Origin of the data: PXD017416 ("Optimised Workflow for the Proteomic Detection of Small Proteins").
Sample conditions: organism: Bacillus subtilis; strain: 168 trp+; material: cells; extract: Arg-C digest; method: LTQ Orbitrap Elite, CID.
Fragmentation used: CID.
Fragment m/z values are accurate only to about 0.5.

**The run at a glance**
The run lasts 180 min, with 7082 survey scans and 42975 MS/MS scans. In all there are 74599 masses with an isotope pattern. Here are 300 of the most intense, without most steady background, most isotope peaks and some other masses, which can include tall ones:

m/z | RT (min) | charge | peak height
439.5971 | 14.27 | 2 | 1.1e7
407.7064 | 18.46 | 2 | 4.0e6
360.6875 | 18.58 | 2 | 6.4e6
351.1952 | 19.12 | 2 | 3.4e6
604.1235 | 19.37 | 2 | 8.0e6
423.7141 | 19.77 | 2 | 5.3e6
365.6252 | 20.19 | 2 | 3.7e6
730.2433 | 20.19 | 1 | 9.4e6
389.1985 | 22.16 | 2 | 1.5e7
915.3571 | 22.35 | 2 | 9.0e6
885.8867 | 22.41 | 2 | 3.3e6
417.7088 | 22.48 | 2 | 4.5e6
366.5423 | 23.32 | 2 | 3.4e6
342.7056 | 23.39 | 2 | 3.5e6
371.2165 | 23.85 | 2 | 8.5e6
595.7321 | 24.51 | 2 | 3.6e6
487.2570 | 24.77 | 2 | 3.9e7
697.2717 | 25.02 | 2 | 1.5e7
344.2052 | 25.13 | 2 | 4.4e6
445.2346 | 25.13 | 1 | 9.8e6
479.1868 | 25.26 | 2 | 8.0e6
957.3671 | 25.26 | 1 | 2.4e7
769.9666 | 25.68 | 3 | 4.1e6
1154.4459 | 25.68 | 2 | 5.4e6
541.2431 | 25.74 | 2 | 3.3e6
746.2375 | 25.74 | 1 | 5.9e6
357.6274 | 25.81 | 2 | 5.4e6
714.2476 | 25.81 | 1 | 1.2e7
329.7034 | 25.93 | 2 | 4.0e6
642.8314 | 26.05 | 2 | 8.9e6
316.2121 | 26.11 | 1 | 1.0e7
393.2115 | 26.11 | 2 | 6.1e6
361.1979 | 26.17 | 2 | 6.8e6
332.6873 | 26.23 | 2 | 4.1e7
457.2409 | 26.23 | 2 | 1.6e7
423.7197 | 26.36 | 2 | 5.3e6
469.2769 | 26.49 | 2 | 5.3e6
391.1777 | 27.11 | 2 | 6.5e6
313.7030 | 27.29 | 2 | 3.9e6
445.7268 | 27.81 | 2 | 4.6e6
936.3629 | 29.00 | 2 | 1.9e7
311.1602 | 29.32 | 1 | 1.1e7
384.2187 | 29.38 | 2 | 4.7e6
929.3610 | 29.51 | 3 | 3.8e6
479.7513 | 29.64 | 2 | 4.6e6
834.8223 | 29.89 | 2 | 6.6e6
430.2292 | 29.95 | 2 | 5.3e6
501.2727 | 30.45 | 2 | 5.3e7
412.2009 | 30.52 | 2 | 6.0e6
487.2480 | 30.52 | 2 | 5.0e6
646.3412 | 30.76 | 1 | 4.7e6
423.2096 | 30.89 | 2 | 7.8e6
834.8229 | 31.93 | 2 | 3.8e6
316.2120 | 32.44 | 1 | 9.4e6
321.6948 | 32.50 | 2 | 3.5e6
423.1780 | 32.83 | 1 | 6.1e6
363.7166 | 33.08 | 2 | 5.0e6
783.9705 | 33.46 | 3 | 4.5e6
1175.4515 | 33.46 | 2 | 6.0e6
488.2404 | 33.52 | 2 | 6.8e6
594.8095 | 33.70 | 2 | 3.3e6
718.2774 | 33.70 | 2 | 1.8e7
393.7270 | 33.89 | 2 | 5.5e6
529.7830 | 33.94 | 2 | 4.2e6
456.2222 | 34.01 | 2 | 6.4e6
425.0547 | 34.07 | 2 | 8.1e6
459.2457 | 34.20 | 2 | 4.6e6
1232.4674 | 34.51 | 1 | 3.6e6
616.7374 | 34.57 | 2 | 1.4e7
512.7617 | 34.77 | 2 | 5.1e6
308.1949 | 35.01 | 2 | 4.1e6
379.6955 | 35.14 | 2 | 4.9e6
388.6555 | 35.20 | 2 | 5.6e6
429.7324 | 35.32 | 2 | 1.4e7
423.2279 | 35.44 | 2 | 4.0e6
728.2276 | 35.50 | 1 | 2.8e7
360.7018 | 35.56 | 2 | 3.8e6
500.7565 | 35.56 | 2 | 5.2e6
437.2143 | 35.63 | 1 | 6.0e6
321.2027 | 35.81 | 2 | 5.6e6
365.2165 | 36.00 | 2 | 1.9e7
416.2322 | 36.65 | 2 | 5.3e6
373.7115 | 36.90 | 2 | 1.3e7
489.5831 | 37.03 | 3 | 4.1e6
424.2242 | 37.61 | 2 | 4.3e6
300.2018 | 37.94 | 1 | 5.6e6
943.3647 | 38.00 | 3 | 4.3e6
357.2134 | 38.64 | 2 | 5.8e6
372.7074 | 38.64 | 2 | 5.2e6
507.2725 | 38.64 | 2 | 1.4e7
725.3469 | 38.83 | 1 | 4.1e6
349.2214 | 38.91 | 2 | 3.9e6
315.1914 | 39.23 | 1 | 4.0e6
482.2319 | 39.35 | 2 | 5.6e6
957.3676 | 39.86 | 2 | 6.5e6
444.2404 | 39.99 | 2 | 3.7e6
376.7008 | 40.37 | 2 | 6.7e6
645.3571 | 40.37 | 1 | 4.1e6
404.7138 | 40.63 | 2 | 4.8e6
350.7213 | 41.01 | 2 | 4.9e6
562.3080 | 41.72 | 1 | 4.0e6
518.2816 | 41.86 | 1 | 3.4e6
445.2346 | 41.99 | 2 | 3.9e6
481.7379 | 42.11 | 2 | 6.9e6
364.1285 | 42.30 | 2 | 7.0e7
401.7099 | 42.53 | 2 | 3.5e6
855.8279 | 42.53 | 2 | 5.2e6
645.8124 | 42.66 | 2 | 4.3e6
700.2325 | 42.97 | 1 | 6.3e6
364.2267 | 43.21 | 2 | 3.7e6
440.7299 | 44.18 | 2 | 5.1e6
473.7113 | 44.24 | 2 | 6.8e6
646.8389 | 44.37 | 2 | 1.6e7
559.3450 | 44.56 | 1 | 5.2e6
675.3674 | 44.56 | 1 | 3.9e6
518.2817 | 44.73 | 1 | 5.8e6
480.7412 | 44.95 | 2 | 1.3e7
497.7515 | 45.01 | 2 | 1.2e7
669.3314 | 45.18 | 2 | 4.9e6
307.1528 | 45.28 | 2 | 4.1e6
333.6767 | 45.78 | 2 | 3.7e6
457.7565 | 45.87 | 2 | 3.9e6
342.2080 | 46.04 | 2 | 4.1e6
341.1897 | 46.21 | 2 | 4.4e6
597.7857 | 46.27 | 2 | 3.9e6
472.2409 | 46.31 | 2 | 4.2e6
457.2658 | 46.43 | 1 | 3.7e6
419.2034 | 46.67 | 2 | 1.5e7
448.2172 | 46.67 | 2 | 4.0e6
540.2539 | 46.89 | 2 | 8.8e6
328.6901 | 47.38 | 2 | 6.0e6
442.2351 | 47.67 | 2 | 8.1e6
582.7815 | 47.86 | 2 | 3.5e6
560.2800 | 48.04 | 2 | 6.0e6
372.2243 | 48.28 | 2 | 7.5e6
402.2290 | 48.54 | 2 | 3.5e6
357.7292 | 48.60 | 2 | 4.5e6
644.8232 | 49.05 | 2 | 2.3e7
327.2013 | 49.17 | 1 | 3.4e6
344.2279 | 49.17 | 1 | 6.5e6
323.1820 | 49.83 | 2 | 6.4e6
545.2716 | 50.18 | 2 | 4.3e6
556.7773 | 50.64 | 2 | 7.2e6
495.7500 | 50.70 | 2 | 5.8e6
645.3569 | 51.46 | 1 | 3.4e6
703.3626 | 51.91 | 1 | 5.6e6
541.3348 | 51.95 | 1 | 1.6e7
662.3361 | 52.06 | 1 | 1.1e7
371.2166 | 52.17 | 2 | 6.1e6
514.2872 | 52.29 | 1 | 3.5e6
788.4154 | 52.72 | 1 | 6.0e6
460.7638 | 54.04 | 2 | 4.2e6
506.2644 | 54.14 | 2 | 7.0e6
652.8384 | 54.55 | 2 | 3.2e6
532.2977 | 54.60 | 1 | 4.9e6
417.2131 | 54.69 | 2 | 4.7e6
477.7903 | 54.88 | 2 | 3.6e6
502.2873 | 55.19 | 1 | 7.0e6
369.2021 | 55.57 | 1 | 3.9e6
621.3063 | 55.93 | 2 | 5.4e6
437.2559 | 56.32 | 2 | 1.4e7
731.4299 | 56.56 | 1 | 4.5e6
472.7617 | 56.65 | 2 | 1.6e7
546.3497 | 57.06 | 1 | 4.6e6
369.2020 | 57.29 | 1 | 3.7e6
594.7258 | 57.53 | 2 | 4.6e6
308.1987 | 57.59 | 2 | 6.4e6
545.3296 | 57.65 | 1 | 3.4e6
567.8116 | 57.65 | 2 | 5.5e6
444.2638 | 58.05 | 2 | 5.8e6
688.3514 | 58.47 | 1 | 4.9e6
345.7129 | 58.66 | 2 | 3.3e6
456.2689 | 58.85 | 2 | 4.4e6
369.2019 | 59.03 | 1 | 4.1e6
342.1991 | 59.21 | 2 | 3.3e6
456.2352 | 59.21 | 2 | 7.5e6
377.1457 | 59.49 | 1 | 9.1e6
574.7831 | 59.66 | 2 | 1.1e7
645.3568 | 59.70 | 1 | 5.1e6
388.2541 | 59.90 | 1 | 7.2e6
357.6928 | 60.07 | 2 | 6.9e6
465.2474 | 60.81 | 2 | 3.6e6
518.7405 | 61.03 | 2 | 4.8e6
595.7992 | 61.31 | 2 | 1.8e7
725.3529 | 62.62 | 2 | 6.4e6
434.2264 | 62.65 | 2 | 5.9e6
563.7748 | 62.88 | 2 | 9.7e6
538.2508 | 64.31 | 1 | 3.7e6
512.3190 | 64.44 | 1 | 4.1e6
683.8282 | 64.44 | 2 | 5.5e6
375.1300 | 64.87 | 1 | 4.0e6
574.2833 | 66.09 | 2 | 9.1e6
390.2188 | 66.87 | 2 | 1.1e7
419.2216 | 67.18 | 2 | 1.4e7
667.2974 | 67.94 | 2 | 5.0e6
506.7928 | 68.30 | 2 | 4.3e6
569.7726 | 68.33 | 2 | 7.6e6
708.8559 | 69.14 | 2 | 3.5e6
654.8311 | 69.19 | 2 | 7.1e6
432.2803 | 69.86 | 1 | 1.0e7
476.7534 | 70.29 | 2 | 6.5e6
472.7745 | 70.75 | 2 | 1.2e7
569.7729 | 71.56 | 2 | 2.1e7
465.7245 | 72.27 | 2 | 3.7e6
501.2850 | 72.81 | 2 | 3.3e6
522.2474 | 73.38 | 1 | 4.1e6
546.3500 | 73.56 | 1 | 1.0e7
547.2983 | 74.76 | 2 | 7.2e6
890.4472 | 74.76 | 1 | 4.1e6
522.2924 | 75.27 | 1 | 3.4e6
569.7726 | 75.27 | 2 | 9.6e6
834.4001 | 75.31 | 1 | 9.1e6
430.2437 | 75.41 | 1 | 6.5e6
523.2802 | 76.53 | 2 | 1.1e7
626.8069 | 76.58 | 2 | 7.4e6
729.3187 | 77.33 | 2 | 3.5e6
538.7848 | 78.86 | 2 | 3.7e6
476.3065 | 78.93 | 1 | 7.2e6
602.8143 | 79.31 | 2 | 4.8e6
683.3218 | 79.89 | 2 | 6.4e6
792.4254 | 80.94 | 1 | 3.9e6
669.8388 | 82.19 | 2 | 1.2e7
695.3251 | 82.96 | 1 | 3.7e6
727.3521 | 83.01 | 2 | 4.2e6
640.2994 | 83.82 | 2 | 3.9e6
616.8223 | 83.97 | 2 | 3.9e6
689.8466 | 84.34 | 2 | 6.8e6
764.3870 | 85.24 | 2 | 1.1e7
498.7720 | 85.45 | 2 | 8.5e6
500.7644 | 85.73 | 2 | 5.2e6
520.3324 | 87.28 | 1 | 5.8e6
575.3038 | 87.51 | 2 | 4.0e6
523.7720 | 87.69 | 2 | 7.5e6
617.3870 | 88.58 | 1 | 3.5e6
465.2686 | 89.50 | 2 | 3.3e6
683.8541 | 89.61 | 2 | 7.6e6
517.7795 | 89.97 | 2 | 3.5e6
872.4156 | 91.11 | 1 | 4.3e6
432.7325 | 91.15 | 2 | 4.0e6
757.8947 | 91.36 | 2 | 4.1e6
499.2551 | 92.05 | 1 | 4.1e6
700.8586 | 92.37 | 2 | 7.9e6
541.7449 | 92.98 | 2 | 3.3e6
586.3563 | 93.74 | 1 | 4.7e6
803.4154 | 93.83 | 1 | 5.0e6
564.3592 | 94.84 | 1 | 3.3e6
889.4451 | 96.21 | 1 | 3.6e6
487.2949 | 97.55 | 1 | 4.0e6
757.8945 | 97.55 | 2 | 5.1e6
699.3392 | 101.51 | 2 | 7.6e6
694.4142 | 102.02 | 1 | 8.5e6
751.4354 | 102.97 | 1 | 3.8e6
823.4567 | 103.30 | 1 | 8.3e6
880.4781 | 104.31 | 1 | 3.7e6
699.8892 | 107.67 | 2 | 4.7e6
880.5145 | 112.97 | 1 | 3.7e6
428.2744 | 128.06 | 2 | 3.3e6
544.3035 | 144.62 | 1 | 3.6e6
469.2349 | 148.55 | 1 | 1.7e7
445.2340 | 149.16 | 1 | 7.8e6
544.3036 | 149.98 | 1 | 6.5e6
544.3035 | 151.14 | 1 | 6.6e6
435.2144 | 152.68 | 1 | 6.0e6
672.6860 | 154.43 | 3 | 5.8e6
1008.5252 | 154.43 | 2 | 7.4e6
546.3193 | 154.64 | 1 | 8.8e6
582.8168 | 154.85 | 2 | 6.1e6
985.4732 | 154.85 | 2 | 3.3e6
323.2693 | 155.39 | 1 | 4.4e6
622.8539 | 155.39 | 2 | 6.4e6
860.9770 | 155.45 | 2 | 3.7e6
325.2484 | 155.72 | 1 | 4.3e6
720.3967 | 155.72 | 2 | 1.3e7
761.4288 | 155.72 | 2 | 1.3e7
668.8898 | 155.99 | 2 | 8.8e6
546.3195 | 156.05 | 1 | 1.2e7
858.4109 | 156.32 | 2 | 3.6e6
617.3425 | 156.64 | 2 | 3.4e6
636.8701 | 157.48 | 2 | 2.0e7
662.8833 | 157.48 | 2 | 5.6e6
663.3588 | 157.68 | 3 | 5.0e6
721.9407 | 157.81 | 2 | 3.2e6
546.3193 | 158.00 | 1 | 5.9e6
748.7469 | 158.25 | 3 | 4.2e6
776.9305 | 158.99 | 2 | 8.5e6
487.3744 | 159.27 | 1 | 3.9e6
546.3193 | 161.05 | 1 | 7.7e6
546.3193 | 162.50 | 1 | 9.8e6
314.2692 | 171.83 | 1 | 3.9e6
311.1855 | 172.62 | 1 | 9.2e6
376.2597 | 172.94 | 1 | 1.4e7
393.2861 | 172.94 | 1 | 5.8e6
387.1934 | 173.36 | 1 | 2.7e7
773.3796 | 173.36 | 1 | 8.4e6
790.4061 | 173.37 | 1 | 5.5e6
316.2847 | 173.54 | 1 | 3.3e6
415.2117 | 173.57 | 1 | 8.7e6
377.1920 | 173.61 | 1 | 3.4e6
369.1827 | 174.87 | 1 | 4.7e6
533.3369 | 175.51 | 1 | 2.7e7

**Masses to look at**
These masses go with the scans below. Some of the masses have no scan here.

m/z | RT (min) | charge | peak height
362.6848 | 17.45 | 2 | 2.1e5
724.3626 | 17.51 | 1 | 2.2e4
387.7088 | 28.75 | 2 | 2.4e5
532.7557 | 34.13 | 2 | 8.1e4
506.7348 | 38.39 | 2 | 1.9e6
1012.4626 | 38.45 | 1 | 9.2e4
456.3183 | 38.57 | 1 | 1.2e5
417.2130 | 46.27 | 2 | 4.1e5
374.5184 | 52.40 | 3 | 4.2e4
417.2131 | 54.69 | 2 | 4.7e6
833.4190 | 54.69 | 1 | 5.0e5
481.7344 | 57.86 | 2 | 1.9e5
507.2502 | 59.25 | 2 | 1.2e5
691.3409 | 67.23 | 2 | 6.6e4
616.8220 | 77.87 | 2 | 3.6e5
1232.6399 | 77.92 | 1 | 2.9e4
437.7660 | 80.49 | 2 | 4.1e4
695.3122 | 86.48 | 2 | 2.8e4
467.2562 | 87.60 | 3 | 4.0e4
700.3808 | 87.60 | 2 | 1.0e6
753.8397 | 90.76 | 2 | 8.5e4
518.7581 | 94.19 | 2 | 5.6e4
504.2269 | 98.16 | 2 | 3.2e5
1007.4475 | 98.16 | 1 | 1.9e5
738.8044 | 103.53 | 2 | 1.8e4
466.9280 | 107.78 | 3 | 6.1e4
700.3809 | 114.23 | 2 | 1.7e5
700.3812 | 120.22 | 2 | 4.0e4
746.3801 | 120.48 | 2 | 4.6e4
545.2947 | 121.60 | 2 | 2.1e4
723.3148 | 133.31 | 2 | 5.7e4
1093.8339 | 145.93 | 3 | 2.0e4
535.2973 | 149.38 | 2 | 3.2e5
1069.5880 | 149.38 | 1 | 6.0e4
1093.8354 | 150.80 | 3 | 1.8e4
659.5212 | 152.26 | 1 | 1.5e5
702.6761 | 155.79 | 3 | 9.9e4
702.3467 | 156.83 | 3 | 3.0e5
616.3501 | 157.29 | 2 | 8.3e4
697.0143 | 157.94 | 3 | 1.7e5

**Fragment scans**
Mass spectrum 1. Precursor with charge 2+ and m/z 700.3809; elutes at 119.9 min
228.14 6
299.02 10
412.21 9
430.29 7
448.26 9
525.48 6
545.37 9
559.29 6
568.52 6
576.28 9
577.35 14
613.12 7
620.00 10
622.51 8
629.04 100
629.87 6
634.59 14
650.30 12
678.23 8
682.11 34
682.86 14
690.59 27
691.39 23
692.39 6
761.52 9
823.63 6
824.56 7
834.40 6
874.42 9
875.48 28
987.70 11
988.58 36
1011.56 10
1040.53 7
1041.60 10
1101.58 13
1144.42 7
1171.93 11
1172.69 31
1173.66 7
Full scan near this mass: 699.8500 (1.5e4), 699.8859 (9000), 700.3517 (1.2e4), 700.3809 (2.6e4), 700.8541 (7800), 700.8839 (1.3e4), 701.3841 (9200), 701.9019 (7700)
Best match: VQAIINALQ(deam)ESGR
P(correct): 0.95
Assigned peaks:
  448.26 y4+
  577.35 y5+
  690.59 y6+
  761.52 y7+
  875.48 y8+
  988.58 y9+
  1101.58 y10+
  1172.69 y11+
  228.14 b2+
  299.02 b3+
  412.21 b4+
  525.48 b5+
  823.63 b8+
  430.29 y4-H2O+
  559.29 y5-H2O+
  622.51 b6-NH3+
  1173.66 y11+ M+1

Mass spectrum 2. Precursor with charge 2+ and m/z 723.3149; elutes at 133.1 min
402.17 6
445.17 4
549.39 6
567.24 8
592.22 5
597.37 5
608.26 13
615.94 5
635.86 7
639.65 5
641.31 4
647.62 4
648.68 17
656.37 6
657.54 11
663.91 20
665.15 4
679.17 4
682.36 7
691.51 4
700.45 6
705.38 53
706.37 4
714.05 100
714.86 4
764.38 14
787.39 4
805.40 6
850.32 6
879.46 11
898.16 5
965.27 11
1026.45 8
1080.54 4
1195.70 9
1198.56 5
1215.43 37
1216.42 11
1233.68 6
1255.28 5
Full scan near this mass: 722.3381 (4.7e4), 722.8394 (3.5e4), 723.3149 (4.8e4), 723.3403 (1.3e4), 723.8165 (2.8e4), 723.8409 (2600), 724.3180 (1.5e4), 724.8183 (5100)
Best match: IVSYDWDFGDGAT
P(correct): 0.99
Assigned peaks:
  567.24 y6+
  682.36 y7+
  1233.68 y11+
  764.38 b6+
  879.46 b7+
  1026.45 b8+
  1198.56 b10+
  402.17 y5-H2O+
  549.39 y6-H2O+
  850.32 y8-H2O+
  965.27 y9-H2O+
  1215.43 y11-H2O+
  445.17 b4-H2O+
  714.05 p-H2O++
  1216.42 y11-H2O+ M+1

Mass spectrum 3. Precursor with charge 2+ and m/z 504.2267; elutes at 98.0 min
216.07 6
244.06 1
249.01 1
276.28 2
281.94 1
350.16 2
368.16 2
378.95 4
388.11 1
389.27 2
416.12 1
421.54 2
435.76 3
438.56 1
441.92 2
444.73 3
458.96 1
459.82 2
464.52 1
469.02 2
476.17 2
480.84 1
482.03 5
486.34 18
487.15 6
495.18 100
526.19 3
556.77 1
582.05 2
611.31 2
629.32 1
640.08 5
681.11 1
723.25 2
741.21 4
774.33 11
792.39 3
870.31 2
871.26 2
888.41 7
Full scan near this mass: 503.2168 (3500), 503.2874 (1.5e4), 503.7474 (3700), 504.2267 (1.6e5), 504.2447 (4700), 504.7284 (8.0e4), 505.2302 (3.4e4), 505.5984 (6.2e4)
Best match: SQYFNTFT
P(correct): 0.99
Assigned peaks:
  482.03 y4+
  792.39 y6+
  216.07 b2+
  378.95 b3+
  526.19 b4+
  640.08 b5+
  741.21 b6+
  888.41 b7+
  350.16 y3-H2O+
  611.31 y5-H2O+
  774.33 y6-H2O+
  871.26 b7-NH3+
  495.18 p-H2O++

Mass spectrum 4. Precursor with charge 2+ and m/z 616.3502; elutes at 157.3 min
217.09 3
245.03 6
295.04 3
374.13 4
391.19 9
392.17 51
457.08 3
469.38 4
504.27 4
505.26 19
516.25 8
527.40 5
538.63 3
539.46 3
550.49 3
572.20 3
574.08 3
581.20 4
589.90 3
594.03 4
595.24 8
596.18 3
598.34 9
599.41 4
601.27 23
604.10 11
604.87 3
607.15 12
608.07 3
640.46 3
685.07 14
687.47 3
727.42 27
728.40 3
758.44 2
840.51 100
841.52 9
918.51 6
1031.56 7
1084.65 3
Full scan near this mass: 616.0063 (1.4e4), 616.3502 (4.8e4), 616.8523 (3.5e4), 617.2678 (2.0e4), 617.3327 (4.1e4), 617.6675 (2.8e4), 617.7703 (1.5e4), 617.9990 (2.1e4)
Best match: SLIGKEVLPFE
P(correct): 0.99
Assigned peaks:
  295.04 y2+
  392.17 y3+
  505.26 y4+
  918.51 y8+
  1031.56 y9+
  516.25 y9++
  727.42 b7+
  840.51 b8+
  1084.65 b10+
  374.13 y3-H2O+
  607.15 p-H2O++
  728.40 b7+ M+1
  841.52 b8+ M+1

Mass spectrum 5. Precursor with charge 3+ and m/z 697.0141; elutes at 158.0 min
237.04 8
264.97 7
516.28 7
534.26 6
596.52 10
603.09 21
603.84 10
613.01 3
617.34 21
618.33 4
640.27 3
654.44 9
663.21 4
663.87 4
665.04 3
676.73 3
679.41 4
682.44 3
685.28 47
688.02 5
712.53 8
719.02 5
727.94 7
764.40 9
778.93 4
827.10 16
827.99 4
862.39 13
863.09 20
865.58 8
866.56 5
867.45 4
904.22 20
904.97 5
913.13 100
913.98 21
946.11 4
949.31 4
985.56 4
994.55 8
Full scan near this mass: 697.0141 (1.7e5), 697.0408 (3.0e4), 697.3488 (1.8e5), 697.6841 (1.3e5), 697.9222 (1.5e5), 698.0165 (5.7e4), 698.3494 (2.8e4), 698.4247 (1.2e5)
Best match: TYTANDMKGIETFTEVLR
P(correct): 0.99
Assigned peaks:
  516.28 y4+
  617.34 y5+
  764.40 y6+
  865.58 y7+
  712.53 y12++
  827.10 y14++
  862.39 y15++
  913.13 y16++
  264.97 b2+
  985.56 y17-H2O++
  534.26 b5-NH3+
  654.44 b12-H2O++
  727.94 b13-H2O++
  237.04 a2+
  994.55 y8+ or y17++
  618.33 y5+ M+1

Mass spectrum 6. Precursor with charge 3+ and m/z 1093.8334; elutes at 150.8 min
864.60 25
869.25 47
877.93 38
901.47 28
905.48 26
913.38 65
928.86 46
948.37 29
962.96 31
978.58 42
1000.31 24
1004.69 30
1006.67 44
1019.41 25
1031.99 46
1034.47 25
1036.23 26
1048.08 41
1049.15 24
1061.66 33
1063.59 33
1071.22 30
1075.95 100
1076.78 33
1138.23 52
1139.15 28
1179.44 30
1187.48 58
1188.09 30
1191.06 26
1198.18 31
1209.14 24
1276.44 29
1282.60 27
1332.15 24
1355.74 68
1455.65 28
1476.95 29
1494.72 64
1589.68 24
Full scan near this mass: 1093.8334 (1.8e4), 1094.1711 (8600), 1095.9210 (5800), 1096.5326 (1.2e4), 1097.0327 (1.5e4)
Best match: LGYGGATWVVYDENNNAVSYATDDGQNLSGK via the M+1 peak
P(correct): 0.20
Alternatives: LGYGGATWVVYDEN(deam)NNAVSYATDDGQNLSGK (0.20); LGYGGATWVVYDENN(deam)NAVSYATDDGQNLSGK (0.10); LGYGGATWVVYDENNN(deam)AVSYATDDGQNLSGK (0.10)
Assigned peaks, assuming the first:
  1034.47 y10+
  1355.74 y13+
  1138.23 y21++
  1187.48 y22++
  905.48 b9+
  1004.69 b10+
  1282.60 b12+
  913.38 b17++
  1494.72 b28++

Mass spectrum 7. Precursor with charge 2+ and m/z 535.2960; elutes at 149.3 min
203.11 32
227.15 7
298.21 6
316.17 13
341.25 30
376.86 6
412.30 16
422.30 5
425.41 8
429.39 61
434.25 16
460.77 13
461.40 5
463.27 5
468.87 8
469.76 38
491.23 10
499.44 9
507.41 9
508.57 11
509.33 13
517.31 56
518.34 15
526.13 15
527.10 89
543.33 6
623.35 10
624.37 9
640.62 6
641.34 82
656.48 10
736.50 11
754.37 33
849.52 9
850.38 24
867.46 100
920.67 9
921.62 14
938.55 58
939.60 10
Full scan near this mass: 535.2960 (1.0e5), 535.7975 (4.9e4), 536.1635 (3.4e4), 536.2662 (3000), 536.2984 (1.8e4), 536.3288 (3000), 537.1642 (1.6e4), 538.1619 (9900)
Best match: DSPNLNLIAL
P(correct): 0.99
Assigned peaks:
  316.17 y3+
  429.39 y4+
  543.33 y5+
  656.48 y6+
  641.34 b6+
  754.37 b7+
  938.55 b9+
  298.21 y3-H2O+
  412.30 y4-NH3+
  509.33 b5-H2O+
  623.35 b6-H2O+
  203.11 y2+ or b2+
  849.52 b8-H2O+ or y8-H2O+
  867.46 y8+ or b8+
  526.13 p-H2O++
  939.60 b9+ M+1

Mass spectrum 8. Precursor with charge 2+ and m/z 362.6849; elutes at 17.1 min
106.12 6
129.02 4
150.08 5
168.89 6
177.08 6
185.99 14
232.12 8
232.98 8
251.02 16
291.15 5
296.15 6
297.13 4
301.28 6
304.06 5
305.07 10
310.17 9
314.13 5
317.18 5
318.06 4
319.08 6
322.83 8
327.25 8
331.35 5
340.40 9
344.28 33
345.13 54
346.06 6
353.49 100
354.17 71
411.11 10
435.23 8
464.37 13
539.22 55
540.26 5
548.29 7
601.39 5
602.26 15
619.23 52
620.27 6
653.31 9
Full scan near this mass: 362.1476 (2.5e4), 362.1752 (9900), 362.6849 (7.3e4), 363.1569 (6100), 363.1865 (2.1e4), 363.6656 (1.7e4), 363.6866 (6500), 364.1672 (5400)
Best match: ANKFSAS
P(correct): 0.95
Assigned peaks:
  106.12 y1+
  177.08 y2+
  411.11 y4+
  539.22 y5+
  653.31 y6+
  327.25 y6++
  185.99 b2+
  314.13 b3+
  548.29 b5+
  619.23 b6+
  310.17 b6++
  296.15 b3-H2O+
  601.39 b6-H2O+
  602.26 b6-NH3+
  353.49 p-H2O++
  540.26 y5+ M+1
  620.27 b6+ M+1

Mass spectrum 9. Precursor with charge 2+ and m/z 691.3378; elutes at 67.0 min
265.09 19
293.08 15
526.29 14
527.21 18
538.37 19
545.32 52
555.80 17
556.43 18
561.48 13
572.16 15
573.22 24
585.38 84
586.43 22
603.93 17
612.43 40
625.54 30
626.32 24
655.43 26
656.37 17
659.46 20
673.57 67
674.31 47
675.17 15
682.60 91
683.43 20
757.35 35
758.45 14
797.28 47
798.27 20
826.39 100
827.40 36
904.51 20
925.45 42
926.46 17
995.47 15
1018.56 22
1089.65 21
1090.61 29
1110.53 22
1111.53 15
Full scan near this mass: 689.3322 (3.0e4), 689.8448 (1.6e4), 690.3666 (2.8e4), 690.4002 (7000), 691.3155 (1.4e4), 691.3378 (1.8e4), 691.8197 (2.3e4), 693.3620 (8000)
Best match: ASIGQVGNEQHEL
P(correct): 0.99
Assigned peaks:
  526.29 y4+
  655.43 y5+
  826.39 y7+
  925.45 y8+
  527.21 y9++
  1110.53 y10+
  555.80 y10++
  612.43 y11++
  556.43 b6+
  561.48 b11++
  538.37 b6-H2O+
  682.60 p-H2O++
  827.40 y7+ M+1
  926.46 y8+ M+1
  1111.53 y10+ M+1

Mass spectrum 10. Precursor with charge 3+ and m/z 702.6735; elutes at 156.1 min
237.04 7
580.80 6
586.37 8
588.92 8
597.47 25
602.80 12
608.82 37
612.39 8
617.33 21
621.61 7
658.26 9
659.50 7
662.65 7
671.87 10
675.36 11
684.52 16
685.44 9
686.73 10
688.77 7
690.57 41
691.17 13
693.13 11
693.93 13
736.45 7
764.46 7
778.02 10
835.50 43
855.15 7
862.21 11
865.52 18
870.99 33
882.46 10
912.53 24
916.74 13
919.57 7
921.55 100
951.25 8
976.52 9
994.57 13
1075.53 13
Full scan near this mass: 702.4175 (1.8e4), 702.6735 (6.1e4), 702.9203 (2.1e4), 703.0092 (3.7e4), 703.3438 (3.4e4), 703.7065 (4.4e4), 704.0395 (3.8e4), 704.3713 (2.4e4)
Relative to scan 5, the neutral mass is about 16.98 Da heavier. Shared peaks include scan 5's y5+, y6+ and y7+. Moved by the same mass, divided by the ion's charge: that scan's y14++ to 835.50, y15++ to 870.99, y16++ to 921.55.
Best match: TYTAN(deam)DM(ox)KGIETFTEVLR
P(correct): 0.85
Assigned peaks:
  617.33 y5+
  764.46 y6+
  865.52 y7+
  994.57 y8+
  778.02 y13++
  835.50 y14++
  870.99 y15++
  921.55 y16++
  621.61 b11++
  671.87 b12++
  976.52 y8-H2O+
  912.53 y16-H2O++
  608.82 y16-H2O+++
  612.39 b11-H2O++
  736.45 b13-H2O++
  237.04 a2+

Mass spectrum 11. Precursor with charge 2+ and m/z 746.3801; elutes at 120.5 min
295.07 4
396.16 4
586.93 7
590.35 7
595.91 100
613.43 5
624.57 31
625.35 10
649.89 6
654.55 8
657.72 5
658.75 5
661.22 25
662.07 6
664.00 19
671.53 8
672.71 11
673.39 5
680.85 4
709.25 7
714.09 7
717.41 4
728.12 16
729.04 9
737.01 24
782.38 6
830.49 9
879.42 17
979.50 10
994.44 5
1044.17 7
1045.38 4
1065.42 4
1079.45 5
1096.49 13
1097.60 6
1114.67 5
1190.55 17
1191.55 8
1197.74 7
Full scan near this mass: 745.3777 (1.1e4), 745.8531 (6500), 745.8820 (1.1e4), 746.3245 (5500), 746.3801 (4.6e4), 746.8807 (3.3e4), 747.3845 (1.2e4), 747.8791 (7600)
Best match: GLMPNPKTGTVTFE
P(correct): 0.99
Assigned peaks:
  295.07 y2+
  396.16 y3+
  979.50 y9+
  1190.55 y11+
  595.91 y11++
  661.22 y12++
  1096.49 b11+
  672.71 b13++
  879.42 b9-NH3+
  1079.45 b11-NH3+
  664.00 b13-H2O++
  1097.60 b11+ M+1
  1191.55 y11+ M+1

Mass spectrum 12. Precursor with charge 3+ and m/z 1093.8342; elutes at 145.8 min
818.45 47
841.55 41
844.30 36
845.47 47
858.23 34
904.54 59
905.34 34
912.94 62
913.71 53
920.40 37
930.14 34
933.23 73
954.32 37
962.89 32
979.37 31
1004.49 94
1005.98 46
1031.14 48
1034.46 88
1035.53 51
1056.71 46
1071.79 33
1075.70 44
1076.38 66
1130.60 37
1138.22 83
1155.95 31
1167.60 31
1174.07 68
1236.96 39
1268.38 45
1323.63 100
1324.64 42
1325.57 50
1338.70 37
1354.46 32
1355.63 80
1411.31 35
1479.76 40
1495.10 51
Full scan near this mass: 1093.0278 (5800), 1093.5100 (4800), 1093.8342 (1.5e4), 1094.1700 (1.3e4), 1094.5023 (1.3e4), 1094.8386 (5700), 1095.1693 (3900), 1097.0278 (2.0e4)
Best match: LGYGGATWVVYDENNNAVSYATDDGQNLSGK via the M+1 peak
P(correct): 0.80
Assigned peaks:
  818.45 y8+
  933.23 y9+
  1034.46 y10+
  1268.38 y12+
  1355.63 y13+
  1056.71 y20++
  1138.22 y21++
  1236.96 y23++
  1004.49 b10+
  1167.60 b11+
  912.94 b17++
  962.89 b18++
  1005.98 b19++
  1495.10 b28++
  1035.53 y10+ M+1

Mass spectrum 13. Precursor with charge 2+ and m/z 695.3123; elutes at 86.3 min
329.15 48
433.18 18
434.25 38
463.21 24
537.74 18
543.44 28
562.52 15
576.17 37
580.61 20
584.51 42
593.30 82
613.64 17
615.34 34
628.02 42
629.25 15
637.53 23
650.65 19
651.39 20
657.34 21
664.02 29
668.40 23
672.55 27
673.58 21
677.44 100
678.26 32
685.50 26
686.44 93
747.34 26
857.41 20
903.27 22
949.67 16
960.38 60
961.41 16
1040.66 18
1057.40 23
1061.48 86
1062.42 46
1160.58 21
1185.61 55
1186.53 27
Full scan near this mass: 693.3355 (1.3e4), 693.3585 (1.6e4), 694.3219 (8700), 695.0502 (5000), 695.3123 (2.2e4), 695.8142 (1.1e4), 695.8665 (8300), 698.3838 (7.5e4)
Best match: NDVTGGVNHYQW
P(correct): 0.99
Assigned peaks:
  747.34 y5+
  903.27 y7+
  960.38 y8+
  1061.48 y9+
  1160.58 y10+
  329.15 b3+
  1057.40 b10+
  1185.61 b11+
  593.30 b11++
  615.34 y4-H2O+ or a7+
  686.44 p-H2O++
  961.41 y8+ M+1
  1062.42 y9+ M+1
  1186.53 b11+ M+1

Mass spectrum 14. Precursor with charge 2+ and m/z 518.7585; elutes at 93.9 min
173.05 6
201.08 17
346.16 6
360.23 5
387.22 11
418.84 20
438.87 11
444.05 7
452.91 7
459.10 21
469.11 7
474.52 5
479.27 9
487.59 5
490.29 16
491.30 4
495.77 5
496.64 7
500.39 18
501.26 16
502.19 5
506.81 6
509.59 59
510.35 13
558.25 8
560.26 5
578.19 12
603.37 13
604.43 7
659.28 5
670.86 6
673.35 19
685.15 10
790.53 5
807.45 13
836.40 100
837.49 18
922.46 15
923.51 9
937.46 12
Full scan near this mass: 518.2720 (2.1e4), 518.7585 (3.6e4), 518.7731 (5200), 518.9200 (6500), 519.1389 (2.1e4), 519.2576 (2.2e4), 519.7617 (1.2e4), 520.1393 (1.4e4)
Best match: VTYDVVFHG
P(correct): 0.99
Assigned peaks:
  360.23 y3+
  459.10 y4+
  558.25 y5+
  673.35 y6+
  836.40 y7+
  418.84 y7++
  937.46 y8+
  201.08 b2+
  479.27 b4+
  578.19 b5+
  346.16 b3-H2O+
  560.26 b5-H2O+
  659.28 b6-H2O+
  173.05 a2+
  509.59 p-H2O++
  837.49 y7+ M+1

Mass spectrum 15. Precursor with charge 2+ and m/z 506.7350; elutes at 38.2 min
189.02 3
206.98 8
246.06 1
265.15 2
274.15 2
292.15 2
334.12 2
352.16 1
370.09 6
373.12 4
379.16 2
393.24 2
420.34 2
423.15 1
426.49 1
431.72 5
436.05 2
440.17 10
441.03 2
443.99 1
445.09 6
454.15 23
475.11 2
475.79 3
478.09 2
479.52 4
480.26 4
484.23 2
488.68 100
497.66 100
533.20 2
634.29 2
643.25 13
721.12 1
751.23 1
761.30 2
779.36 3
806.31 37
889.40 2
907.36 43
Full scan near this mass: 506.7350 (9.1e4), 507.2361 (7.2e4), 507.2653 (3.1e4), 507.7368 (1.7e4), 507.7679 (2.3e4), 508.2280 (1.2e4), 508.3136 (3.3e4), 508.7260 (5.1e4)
Best match: KYSTYYTS
P(correct): 0.99
Assigned peaks:
  206.98 y2+
  370.09 y3+
  634.29 y5+
  480.26 b4+
  643.25 b5+
  806.31 b6+
  907.36 b7+
  454.15 b7++
  189.02 y2-H2O+
  274.15 b2-H2O+
  889.40 b7-H2O+
  497.66 p-H2O++

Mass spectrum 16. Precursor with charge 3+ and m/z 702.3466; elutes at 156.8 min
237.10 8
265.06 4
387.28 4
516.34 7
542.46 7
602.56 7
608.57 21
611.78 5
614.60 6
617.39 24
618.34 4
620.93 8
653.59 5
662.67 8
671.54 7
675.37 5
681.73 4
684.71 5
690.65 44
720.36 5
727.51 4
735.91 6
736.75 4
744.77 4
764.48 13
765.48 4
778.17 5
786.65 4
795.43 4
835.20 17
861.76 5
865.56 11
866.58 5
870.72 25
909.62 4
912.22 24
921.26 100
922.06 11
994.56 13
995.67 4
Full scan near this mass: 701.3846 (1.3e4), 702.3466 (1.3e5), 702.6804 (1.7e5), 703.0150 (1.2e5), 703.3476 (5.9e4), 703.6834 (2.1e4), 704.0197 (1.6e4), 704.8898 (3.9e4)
Compared with scan 10, this peptide measures about 0.98 Da lighter. Shared peaks include that scan's y5+, y6+, y7+, y8+, y13++, y14++, y15++ and y16++.
Best match: TYTANDM(ox)KGIETFTEVLR
P(correct): 0.99
Assigned peaks:
  387.28 y3+
  516.34 y4+
  617.39 y5+
  764.48 y6+
  865.56 y7+
  994.56 y8+
  720.36 y12++
  778.17 y13++
  835.20 y14++
  870.72 y15++
  921.26 y16++
  265.06 b2+
  620.93 b11++
  671.54 b12++
  909.62 b16++
  912.22 y16-H2O++
  611.78 b11-H2O++
  735.91 b13-H2O++
  237.10 a2+
  618.34 y5+ M+1
  765.48 y6+ M+1
  866.58 y7+ M+1
  995.67 y8+ M+1

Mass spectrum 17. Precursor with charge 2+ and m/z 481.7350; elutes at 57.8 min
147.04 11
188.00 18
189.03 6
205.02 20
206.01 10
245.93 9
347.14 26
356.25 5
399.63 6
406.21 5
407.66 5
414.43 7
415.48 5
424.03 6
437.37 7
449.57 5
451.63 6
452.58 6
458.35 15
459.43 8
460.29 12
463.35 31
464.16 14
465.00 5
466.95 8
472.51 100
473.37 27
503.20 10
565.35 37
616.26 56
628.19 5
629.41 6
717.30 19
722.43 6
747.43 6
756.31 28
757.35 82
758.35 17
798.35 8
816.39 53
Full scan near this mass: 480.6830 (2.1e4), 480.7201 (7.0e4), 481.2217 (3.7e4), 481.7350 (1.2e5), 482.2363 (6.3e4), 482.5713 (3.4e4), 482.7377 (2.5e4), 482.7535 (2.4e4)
Best match: MGGEQITVQ
P(correct): 0.98
Assigned peaks:
  147.04 y1+
  347.14 y3+
  460.29 y4+
  189.03 b2+
  503.20 b5+
  616.26 b6+
  816.39 b8+
  756.31 y7-H2O+
  757.35 y7-NH3+
  798.35 b8-H2O+
  245.93 b3+ or y2+
  717.30 b7+ or y6+
  472.51 p-H2O++
  758.35 y7-NH3+ M+1

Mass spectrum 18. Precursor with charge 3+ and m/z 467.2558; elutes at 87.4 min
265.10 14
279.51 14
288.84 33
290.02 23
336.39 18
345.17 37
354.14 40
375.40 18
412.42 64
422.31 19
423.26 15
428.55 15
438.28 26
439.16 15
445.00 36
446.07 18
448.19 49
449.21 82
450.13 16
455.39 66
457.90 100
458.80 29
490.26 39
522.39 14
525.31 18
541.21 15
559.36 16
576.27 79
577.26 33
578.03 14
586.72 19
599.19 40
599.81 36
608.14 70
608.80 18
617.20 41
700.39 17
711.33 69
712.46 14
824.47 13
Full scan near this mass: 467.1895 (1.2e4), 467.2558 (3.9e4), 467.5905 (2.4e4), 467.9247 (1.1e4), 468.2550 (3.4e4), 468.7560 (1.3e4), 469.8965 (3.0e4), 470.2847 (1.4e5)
Best match: VQAIIN(deam)ALQESGR
P(correct): 0.98
Assigned peaks:
  448.19 y4+
  576.27 y5+
  288.84 y5++
  345.17 y6++
  438.28 y8++
  586.72 y11++
  525.31 b5+
  711.33 b7+
  824.47 b8+
  541.21 b10++
  577.26 y5+ M+1
  712.46 b7+ M+1

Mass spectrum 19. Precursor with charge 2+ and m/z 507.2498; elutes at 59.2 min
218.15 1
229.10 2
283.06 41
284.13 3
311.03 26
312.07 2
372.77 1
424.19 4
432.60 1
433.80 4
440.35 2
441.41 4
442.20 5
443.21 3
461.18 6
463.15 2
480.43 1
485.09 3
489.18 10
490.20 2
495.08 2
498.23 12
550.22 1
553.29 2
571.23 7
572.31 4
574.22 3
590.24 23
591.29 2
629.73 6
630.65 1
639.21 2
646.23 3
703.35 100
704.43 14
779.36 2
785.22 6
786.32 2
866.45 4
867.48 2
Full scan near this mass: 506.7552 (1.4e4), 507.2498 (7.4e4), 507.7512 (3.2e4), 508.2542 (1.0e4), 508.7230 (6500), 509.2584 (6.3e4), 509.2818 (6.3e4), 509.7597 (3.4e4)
Best match: FYIENEAK
P(correct): 0.99
Assigned peaks:
  218.15 y2+
  461.18 y4+
  590.24 y5+
  703.35 y6+
  866.45 y7+
  433.80 y7++
  311.03 b2+
  424.19 b3+
  553.29 b4+
  283.06 a2+
  498.23 p-H2O++
  591.29 y5+ M+1
  704.43 y6+ M+1

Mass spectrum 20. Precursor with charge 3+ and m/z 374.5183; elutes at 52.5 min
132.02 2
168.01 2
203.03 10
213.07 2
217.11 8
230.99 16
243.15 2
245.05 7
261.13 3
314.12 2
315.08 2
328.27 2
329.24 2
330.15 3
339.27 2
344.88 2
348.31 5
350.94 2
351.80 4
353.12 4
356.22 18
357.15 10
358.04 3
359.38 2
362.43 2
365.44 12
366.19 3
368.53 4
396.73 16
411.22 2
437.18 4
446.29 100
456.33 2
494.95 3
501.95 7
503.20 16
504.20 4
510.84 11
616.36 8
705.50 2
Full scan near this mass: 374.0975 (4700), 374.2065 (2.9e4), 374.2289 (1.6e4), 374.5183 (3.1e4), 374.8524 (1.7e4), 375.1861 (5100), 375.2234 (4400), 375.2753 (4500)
Best match: TEVSMYHVR
P(correct): 0.99
Assigned peaks:
  353.12 y5++
  396.73 y6++
  446.29 y7++
  510.84 y8++
  230.99 b2+
  330.15 b3+
  356.22 b6++
  213.07 b2-H2O+
  203.03 a2+

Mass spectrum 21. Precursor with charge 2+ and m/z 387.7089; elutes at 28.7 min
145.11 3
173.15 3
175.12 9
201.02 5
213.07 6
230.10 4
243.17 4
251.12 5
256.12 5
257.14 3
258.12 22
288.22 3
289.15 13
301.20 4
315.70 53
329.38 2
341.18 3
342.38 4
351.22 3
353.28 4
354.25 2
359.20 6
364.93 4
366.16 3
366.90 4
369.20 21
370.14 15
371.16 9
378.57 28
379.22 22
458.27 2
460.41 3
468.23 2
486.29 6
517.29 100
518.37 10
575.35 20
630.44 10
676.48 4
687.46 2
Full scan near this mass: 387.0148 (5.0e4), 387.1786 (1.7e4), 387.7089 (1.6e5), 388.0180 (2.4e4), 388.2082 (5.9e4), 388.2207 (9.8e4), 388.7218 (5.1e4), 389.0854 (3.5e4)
Best match: SGIEVNR
P(correct): 0.98
Assigned peaks:
  175.12 y1+
  289.15 y2+
  517.29 y4+
  630.44 y5+
  315.70 y5++
  687.46 y6+
  145.11 b2+
  258.12 b3+
  486.29 b5+
  369.20 b4-H2O+
  468.23 b5-H2O+
  230.10 a3+
  359.20 a4+
  458.27 a5+
  378.57 p-H2O++
  518.37 y4+ M+1

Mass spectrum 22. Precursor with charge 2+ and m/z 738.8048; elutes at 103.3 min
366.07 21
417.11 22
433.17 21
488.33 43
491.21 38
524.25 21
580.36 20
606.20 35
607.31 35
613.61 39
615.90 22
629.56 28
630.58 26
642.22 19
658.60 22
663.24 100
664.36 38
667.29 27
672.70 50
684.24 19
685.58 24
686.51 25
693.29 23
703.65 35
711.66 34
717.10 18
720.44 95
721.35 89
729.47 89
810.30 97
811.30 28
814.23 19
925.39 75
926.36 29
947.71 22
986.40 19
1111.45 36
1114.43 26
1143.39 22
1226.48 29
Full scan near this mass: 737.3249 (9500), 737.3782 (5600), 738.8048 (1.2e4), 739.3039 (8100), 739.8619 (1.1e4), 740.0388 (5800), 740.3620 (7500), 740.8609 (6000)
Best match: SYDWDFGDGATSR
P(correct): 0.99
Assigned peaks:
  491.21 y5+
  606.20 y6+
  663.24 y7+
  810.30 y8+
  925.39 y9+
  1111.45 y10+
  1226.48 y11+
  613.61 y11++
  366.07 b3+
  667.29 b5+
  814.23 b6+
  986.40 b8+
  1114.43 b10+
  417.11 y4-NH3+
  524.25 a4+
  729.47 p-H2O++
  664.36 y7+ M+1
  811.30 y8+ M+1
  926.36 y9+ M+1

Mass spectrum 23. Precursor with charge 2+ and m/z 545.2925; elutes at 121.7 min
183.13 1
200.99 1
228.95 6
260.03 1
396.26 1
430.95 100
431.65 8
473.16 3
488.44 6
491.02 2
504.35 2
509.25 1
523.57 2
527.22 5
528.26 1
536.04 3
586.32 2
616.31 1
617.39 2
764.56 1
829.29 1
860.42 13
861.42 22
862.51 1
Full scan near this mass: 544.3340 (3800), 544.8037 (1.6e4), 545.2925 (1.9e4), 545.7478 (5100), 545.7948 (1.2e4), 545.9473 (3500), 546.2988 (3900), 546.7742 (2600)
Best match: IDPFIN(deam)ELK
P(correct): 0.95
Assigned peaks:
  617.39 y5+
  861.42 y7+
  430.95 y7++
  228.95 b2+
  473.16 b4+
  586.32 b5+
  862.51 y7+ M+1

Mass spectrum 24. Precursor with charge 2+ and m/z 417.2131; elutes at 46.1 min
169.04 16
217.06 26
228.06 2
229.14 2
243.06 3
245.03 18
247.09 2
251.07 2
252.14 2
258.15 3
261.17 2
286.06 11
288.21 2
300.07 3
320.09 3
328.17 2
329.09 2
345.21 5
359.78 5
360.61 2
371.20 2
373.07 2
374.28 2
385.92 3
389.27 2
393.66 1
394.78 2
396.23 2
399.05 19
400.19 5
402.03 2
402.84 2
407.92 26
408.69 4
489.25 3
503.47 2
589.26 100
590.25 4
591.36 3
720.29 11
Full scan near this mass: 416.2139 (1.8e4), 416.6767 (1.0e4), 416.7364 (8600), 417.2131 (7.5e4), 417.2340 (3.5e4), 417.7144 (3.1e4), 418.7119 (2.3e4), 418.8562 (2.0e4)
Best match: IMDEIGR
P(correct): 0.90
Assigned peaks:
  345.21 y3+
  589.26 y5+
  720.29 y6+
  245.03 b2+
  489.25 b4+
  286.06 y5-H2O++
  217.06 a2+
  407.92 p-H2O++
  590.25 y5+ M+1

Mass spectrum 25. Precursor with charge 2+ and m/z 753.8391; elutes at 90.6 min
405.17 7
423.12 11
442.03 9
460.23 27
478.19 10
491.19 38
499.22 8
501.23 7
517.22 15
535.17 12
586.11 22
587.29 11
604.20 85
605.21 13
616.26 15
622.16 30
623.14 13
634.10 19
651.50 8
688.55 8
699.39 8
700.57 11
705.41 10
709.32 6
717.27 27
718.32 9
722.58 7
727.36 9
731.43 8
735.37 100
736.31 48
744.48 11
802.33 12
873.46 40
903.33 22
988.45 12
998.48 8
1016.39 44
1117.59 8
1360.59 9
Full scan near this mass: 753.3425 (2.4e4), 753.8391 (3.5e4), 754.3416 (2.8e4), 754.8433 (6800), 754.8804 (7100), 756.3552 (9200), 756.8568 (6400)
Best match: EQNFDPATITNEQ
P(correct): 0.99
Assigned peaks:
  491.19 y4+
  604.20 y5+
  705.41 y6+
  873.46 y8+
  988.45 y9+
  634.10 b5+
  731.43 b6+
  802.33 b7+
  903.33 b8+
  1016.39 b9+
  1360.59 b12+
  501.23 b4-H2O+
  616.26 b5-H2O+
  998.48 b9-H2O+
  605.21 y5+ M+1

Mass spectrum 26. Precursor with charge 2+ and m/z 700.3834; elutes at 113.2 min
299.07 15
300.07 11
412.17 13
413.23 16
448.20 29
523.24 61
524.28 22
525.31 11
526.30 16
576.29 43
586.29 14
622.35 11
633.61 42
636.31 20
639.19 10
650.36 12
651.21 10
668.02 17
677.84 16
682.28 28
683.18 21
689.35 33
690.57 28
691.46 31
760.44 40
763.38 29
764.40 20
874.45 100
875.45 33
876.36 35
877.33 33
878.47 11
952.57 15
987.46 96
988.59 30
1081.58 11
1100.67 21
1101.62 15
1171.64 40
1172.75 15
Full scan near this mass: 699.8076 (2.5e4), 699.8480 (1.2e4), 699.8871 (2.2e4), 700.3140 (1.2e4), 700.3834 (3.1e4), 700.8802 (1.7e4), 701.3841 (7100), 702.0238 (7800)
The same neutral mass as scan 18, at another charge, but 26 min later. A modification may sit on another residue here, which would move the fragments between the two sites. Shared peaks include scan 18's y4+, y5+ and y11++.
Best match: VQ(deam)AIINALQESGR
P(correct): 0.85
Alternatives: VQAIINALQESGR via the M+1 peak (0.05)
The extra dalton could be deamidation or an isotope peak.
Assigned peaks, assuming the first:
  448.20 y4+
  576.29 y5+
  689.35 y6+
  760.44 y7+
  874.45 y8+
  987.46 y9+
  1100.67 y10+
  1171.64 y11+
  586.29 y11++
  413.23 b4+
  526.30 b5+
  952.57 b9+
  1081.58 b10+
  622.35 b6-H2O+
  691.46 p-H2O++
  875.45 y8+ M+1
  988.59 y9+ M+1
  1101.62 y10+ M+1
  1172.75 y11+ M+1

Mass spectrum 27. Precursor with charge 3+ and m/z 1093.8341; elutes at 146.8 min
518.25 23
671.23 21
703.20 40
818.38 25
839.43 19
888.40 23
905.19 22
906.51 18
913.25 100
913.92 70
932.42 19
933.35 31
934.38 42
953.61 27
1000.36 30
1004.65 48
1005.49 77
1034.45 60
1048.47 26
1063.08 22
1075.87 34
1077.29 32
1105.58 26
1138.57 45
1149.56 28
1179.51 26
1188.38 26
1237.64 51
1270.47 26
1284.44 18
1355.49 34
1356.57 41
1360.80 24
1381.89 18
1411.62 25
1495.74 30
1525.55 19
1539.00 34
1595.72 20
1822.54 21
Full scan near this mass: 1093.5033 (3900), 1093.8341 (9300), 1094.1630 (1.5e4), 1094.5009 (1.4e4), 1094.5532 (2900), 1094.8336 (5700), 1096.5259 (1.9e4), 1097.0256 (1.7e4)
Best match: LGYGGATWVVYDENNNAVSYATDDGQNLSGK via the M+1 peak
P(correct): 0.30
Alternatives: LGYGGATWVVYDEN(deam)NNAVSYATDDGQNLSGK (0.20); LGYGGATWVVYDENN(deam)NAVSYATDDGQNLSGK (0.20); LGYGGATWVVYDENNN(deam)AVSYATDDGQNLSGK (0.15)
Assigned peaks, assuming the first:
  518.25 y5+
  703.20 y7+
  818.38 y8+
  933.35 y9+
  1034.45 y10+
  1105.58 y11+
  1355.49 y13+
  934.38 y18++
  905.19 b9+
  1004.65 b10+
  1411.62 b13+
  913.25 b17++
  1149.56 b11-H2O+
  953.61 b18-H2O++
  1525.55 y15+ or b14+

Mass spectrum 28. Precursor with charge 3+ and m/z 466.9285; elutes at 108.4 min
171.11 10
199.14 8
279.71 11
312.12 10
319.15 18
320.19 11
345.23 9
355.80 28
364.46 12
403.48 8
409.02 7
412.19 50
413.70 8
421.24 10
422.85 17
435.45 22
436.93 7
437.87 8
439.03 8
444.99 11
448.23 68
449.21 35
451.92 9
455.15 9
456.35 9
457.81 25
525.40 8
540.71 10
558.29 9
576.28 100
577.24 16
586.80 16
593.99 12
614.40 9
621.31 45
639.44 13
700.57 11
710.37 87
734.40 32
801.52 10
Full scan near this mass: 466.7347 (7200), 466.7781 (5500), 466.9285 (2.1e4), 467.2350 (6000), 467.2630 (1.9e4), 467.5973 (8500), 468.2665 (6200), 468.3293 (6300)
Relative to scan 18, the neutral mass is about 0.98 Da lighter. Recurring here: scan 18's b5+, b10++, y4+, y5+, y6++, y8++ and y11++.
Best match: VQAIINALQESGR
P(correct): 0.99
Assigned peaks:
  319.15 y3+
  448.23 y4+
  576.28 y5+
  345.23 y6++
  437.87 y8++
  586.80 y11++
  525.40 b5+
  639.44 b6+
  710.37 b7+
  355.80 b7++
  540.71 b10++
  558.29 y5-H2O+
  403.48 b8-H2O++
  412.19 b4+ or b8++
  577.24 y5+ M+1

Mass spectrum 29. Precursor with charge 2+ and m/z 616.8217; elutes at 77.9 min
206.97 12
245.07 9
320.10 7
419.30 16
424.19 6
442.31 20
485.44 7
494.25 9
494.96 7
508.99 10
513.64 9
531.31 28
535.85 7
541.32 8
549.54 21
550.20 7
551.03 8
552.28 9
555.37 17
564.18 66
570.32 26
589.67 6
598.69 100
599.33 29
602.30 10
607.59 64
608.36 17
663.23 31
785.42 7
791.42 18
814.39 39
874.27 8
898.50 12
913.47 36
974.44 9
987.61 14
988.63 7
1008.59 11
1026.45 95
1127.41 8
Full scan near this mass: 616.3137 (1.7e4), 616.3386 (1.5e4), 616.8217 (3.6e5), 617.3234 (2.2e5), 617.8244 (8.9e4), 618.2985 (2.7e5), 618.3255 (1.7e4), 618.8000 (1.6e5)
Best match: LGTAVQDEVITS
P(correct): 0.99
Assigned peaks:
  206.97 y2+
  320.10 y3+
  419.30 y4+
  663.23 y6+
  791.42 y7+
  442.31 b5+
  570.32 b6+
  814.39 b8+
  913.47 b9+
  1026.45 b10+
  1127.41 b11+
  531.31 y5-NH3+
  424.19 b5-H2O+
  552.28 b6-H2O+
  1008.59 b10-H2O+
  607.59 p-H2O++

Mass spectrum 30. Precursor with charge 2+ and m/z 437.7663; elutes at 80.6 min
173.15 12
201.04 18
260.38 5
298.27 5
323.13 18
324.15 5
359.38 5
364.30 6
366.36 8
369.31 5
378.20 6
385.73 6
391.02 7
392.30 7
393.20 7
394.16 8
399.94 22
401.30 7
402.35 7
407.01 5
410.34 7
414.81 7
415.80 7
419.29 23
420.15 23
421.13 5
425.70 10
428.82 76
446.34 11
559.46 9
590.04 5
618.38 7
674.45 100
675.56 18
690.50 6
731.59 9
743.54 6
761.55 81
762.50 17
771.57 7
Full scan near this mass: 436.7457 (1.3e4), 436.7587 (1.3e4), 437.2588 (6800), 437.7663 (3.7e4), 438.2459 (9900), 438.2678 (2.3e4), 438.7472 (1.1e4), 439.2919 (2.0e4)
Best match: ISDISVLK
P(correct): 0.99
Assigned peaks:
  260.38 y2+
  359.38 y3+
  446.34 y4+
  559.46 y5+
  674.45 y6+
  761.55 y7+
  201.04 b2+
  743.54 y7-H2O+
  298.27 b3-H2O+
  173.15 a2+
  401.30 a4+
  428.82 p-H2O++
  675.56 y6+ M+1
  762.50 y7+ M+1

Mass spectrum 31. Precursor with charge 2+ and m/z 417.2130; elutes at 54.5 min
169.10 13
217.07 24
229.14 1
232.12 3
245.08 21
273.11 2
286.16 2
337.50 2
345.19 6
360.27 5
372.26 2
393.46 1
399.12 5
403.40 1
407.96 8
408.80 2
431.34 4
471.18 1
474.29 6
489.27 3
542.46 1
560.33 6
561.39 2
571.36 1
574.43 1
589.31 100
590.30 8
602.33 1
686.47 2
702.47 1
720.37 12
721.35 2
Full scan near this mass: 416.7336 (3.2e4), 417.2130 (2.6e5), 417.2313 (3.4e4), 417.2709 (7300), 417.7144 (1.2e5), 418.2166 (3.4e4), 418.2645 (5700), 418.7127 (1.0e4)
The same precursor as scan 24, but 8 min later. The peaks in common include that scan's b2+, b4+, y3+, y5+ and y6+.
Best match: IMDEIGR
P(correct): 0.99
Assigned peaks:
  232.12 y2+
  345.19 y3+
  474.29 y4+
  589.31 y5+
  720.37 y6+
  245.08 b2+
  360.27 b3+
  489.27 b4+
  602.33 b5+
  286.16 y5-H2O++
  217.07 a2+
  407.96 p-H2O++
  590.30 y5+ M+1
  721.35 y6+ M+1

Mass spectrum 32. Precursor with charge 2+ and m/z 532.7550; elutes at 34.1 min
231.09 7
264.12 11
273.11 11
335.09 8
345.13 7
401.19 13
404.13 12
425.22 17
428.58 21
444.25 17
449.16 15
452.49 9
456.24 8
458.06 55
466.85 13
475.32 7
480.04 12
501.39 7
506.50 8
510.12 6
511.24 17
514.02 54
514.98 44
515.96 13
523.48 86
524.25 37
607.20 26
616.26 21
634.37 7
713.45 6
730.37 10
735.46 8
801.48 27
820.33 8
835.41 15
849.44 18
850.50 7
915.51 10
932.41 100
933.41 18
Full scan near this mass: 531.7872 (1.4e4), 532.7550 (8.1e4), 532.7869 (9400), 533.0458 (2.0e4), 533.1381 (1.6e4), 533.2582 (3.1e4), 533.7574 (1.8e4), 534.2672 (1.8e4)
Best match: TKDLASNAMN
P(correct): 0.99
Assigned peaks:
  264.12 y2+
  335.09 y3+
  449.16 y4+
  607.20 y6+
  835.41 y8+
  345.13 b3+
  616.26 b6+
  730.37 b7+
  801.48 b8+
  401.19 b8++
  932.41 b9+
  466.85 b9++
  511.24 b5-H2O+
  713.45 b7-NH3+
  501.39 a5+
  523.48 p-H2O++
  933.41 b9+ M+1

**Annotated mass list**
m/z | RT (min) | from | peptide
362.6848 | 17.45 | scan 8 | ANKFSAS
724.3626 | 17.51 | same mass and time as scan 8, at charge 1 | ANKFSAS
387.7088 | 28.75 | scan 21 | SGIEVNR
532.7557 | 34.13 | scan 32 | TKDLASNAMN
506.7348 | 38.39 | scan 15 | KYSTYYTS
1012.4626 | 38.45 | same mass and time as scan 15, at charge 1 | KYSTYYTS
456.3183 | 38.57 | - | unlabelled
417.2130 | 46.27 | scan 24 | IMDEIGR
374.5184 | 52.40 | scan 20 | TEVSMYHVR
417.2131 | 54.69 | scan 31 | IMDEIGR
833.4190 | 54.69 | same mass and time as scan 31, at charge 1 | IMDEIGR
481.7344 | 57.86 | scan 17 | MGGEQITVQ
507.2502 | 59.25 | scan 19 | FYIENEAK
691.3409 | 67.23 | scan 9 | ASIGQVGNEQHEL
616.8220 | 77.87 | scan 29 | LGTAVQDEVITS
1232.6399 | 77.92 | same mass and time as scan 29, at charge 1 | LGTAVQDEVITS
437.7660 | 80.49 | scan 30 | ISDISVLK
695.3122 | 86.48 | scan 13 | NDVTGGVNHYQW
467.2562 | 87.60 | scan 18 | VQAIIN(deam)ALQESGR
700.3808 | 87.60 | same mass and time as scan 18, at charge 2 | VQAIIN(deam)ALQESGR
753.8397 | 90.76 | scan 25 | EQNFDPATITNEQ
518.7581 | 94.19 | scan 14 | VTYDVVFHG
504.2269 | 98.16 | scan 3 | SQYFNTFT
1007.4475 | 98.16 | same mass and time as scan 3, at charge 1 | SQYFNTFT
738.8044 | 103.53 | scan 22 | SYDWDFGDGATSR
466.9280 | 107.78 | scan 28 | VQAIINALQESGR
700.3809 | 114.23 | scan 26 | VQ(deam)AIINALQESGR
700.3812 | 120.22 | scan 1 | VQAIINALQ(deam)ESGR
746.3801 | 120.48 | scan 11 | GLMPNPKTGTVTFE
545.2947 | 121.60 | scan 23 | IDPFIN(deam)ELK
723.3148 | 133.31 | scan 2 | IVSYDWDFGDGAT
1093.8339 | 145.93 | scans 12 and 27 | LGYGGATWVVYDENNNAVSYATDDGQNLSGK via the M+1 peak (uncertain)
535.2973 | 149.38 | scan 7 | DSPNLNLIAL
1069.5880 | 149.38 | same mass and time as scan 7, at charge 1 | DSPNLNLIAL
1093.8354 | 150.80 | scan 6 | LGYGGATWVVYDENNNAVSYATDDGQNLSGK via the M+1 peak (only a guess)
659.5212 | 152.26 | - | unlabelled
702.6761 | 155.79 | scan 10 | TYTAN(deam)DM(ox)KGIETFTEVLR
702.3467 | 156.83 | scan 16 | TYTANDM(ox)KGIETFTEVLR
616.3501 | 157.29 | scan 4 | SLIGKEVLPFE
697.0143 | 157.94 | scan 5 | TYTANDMKGIETFTEVLR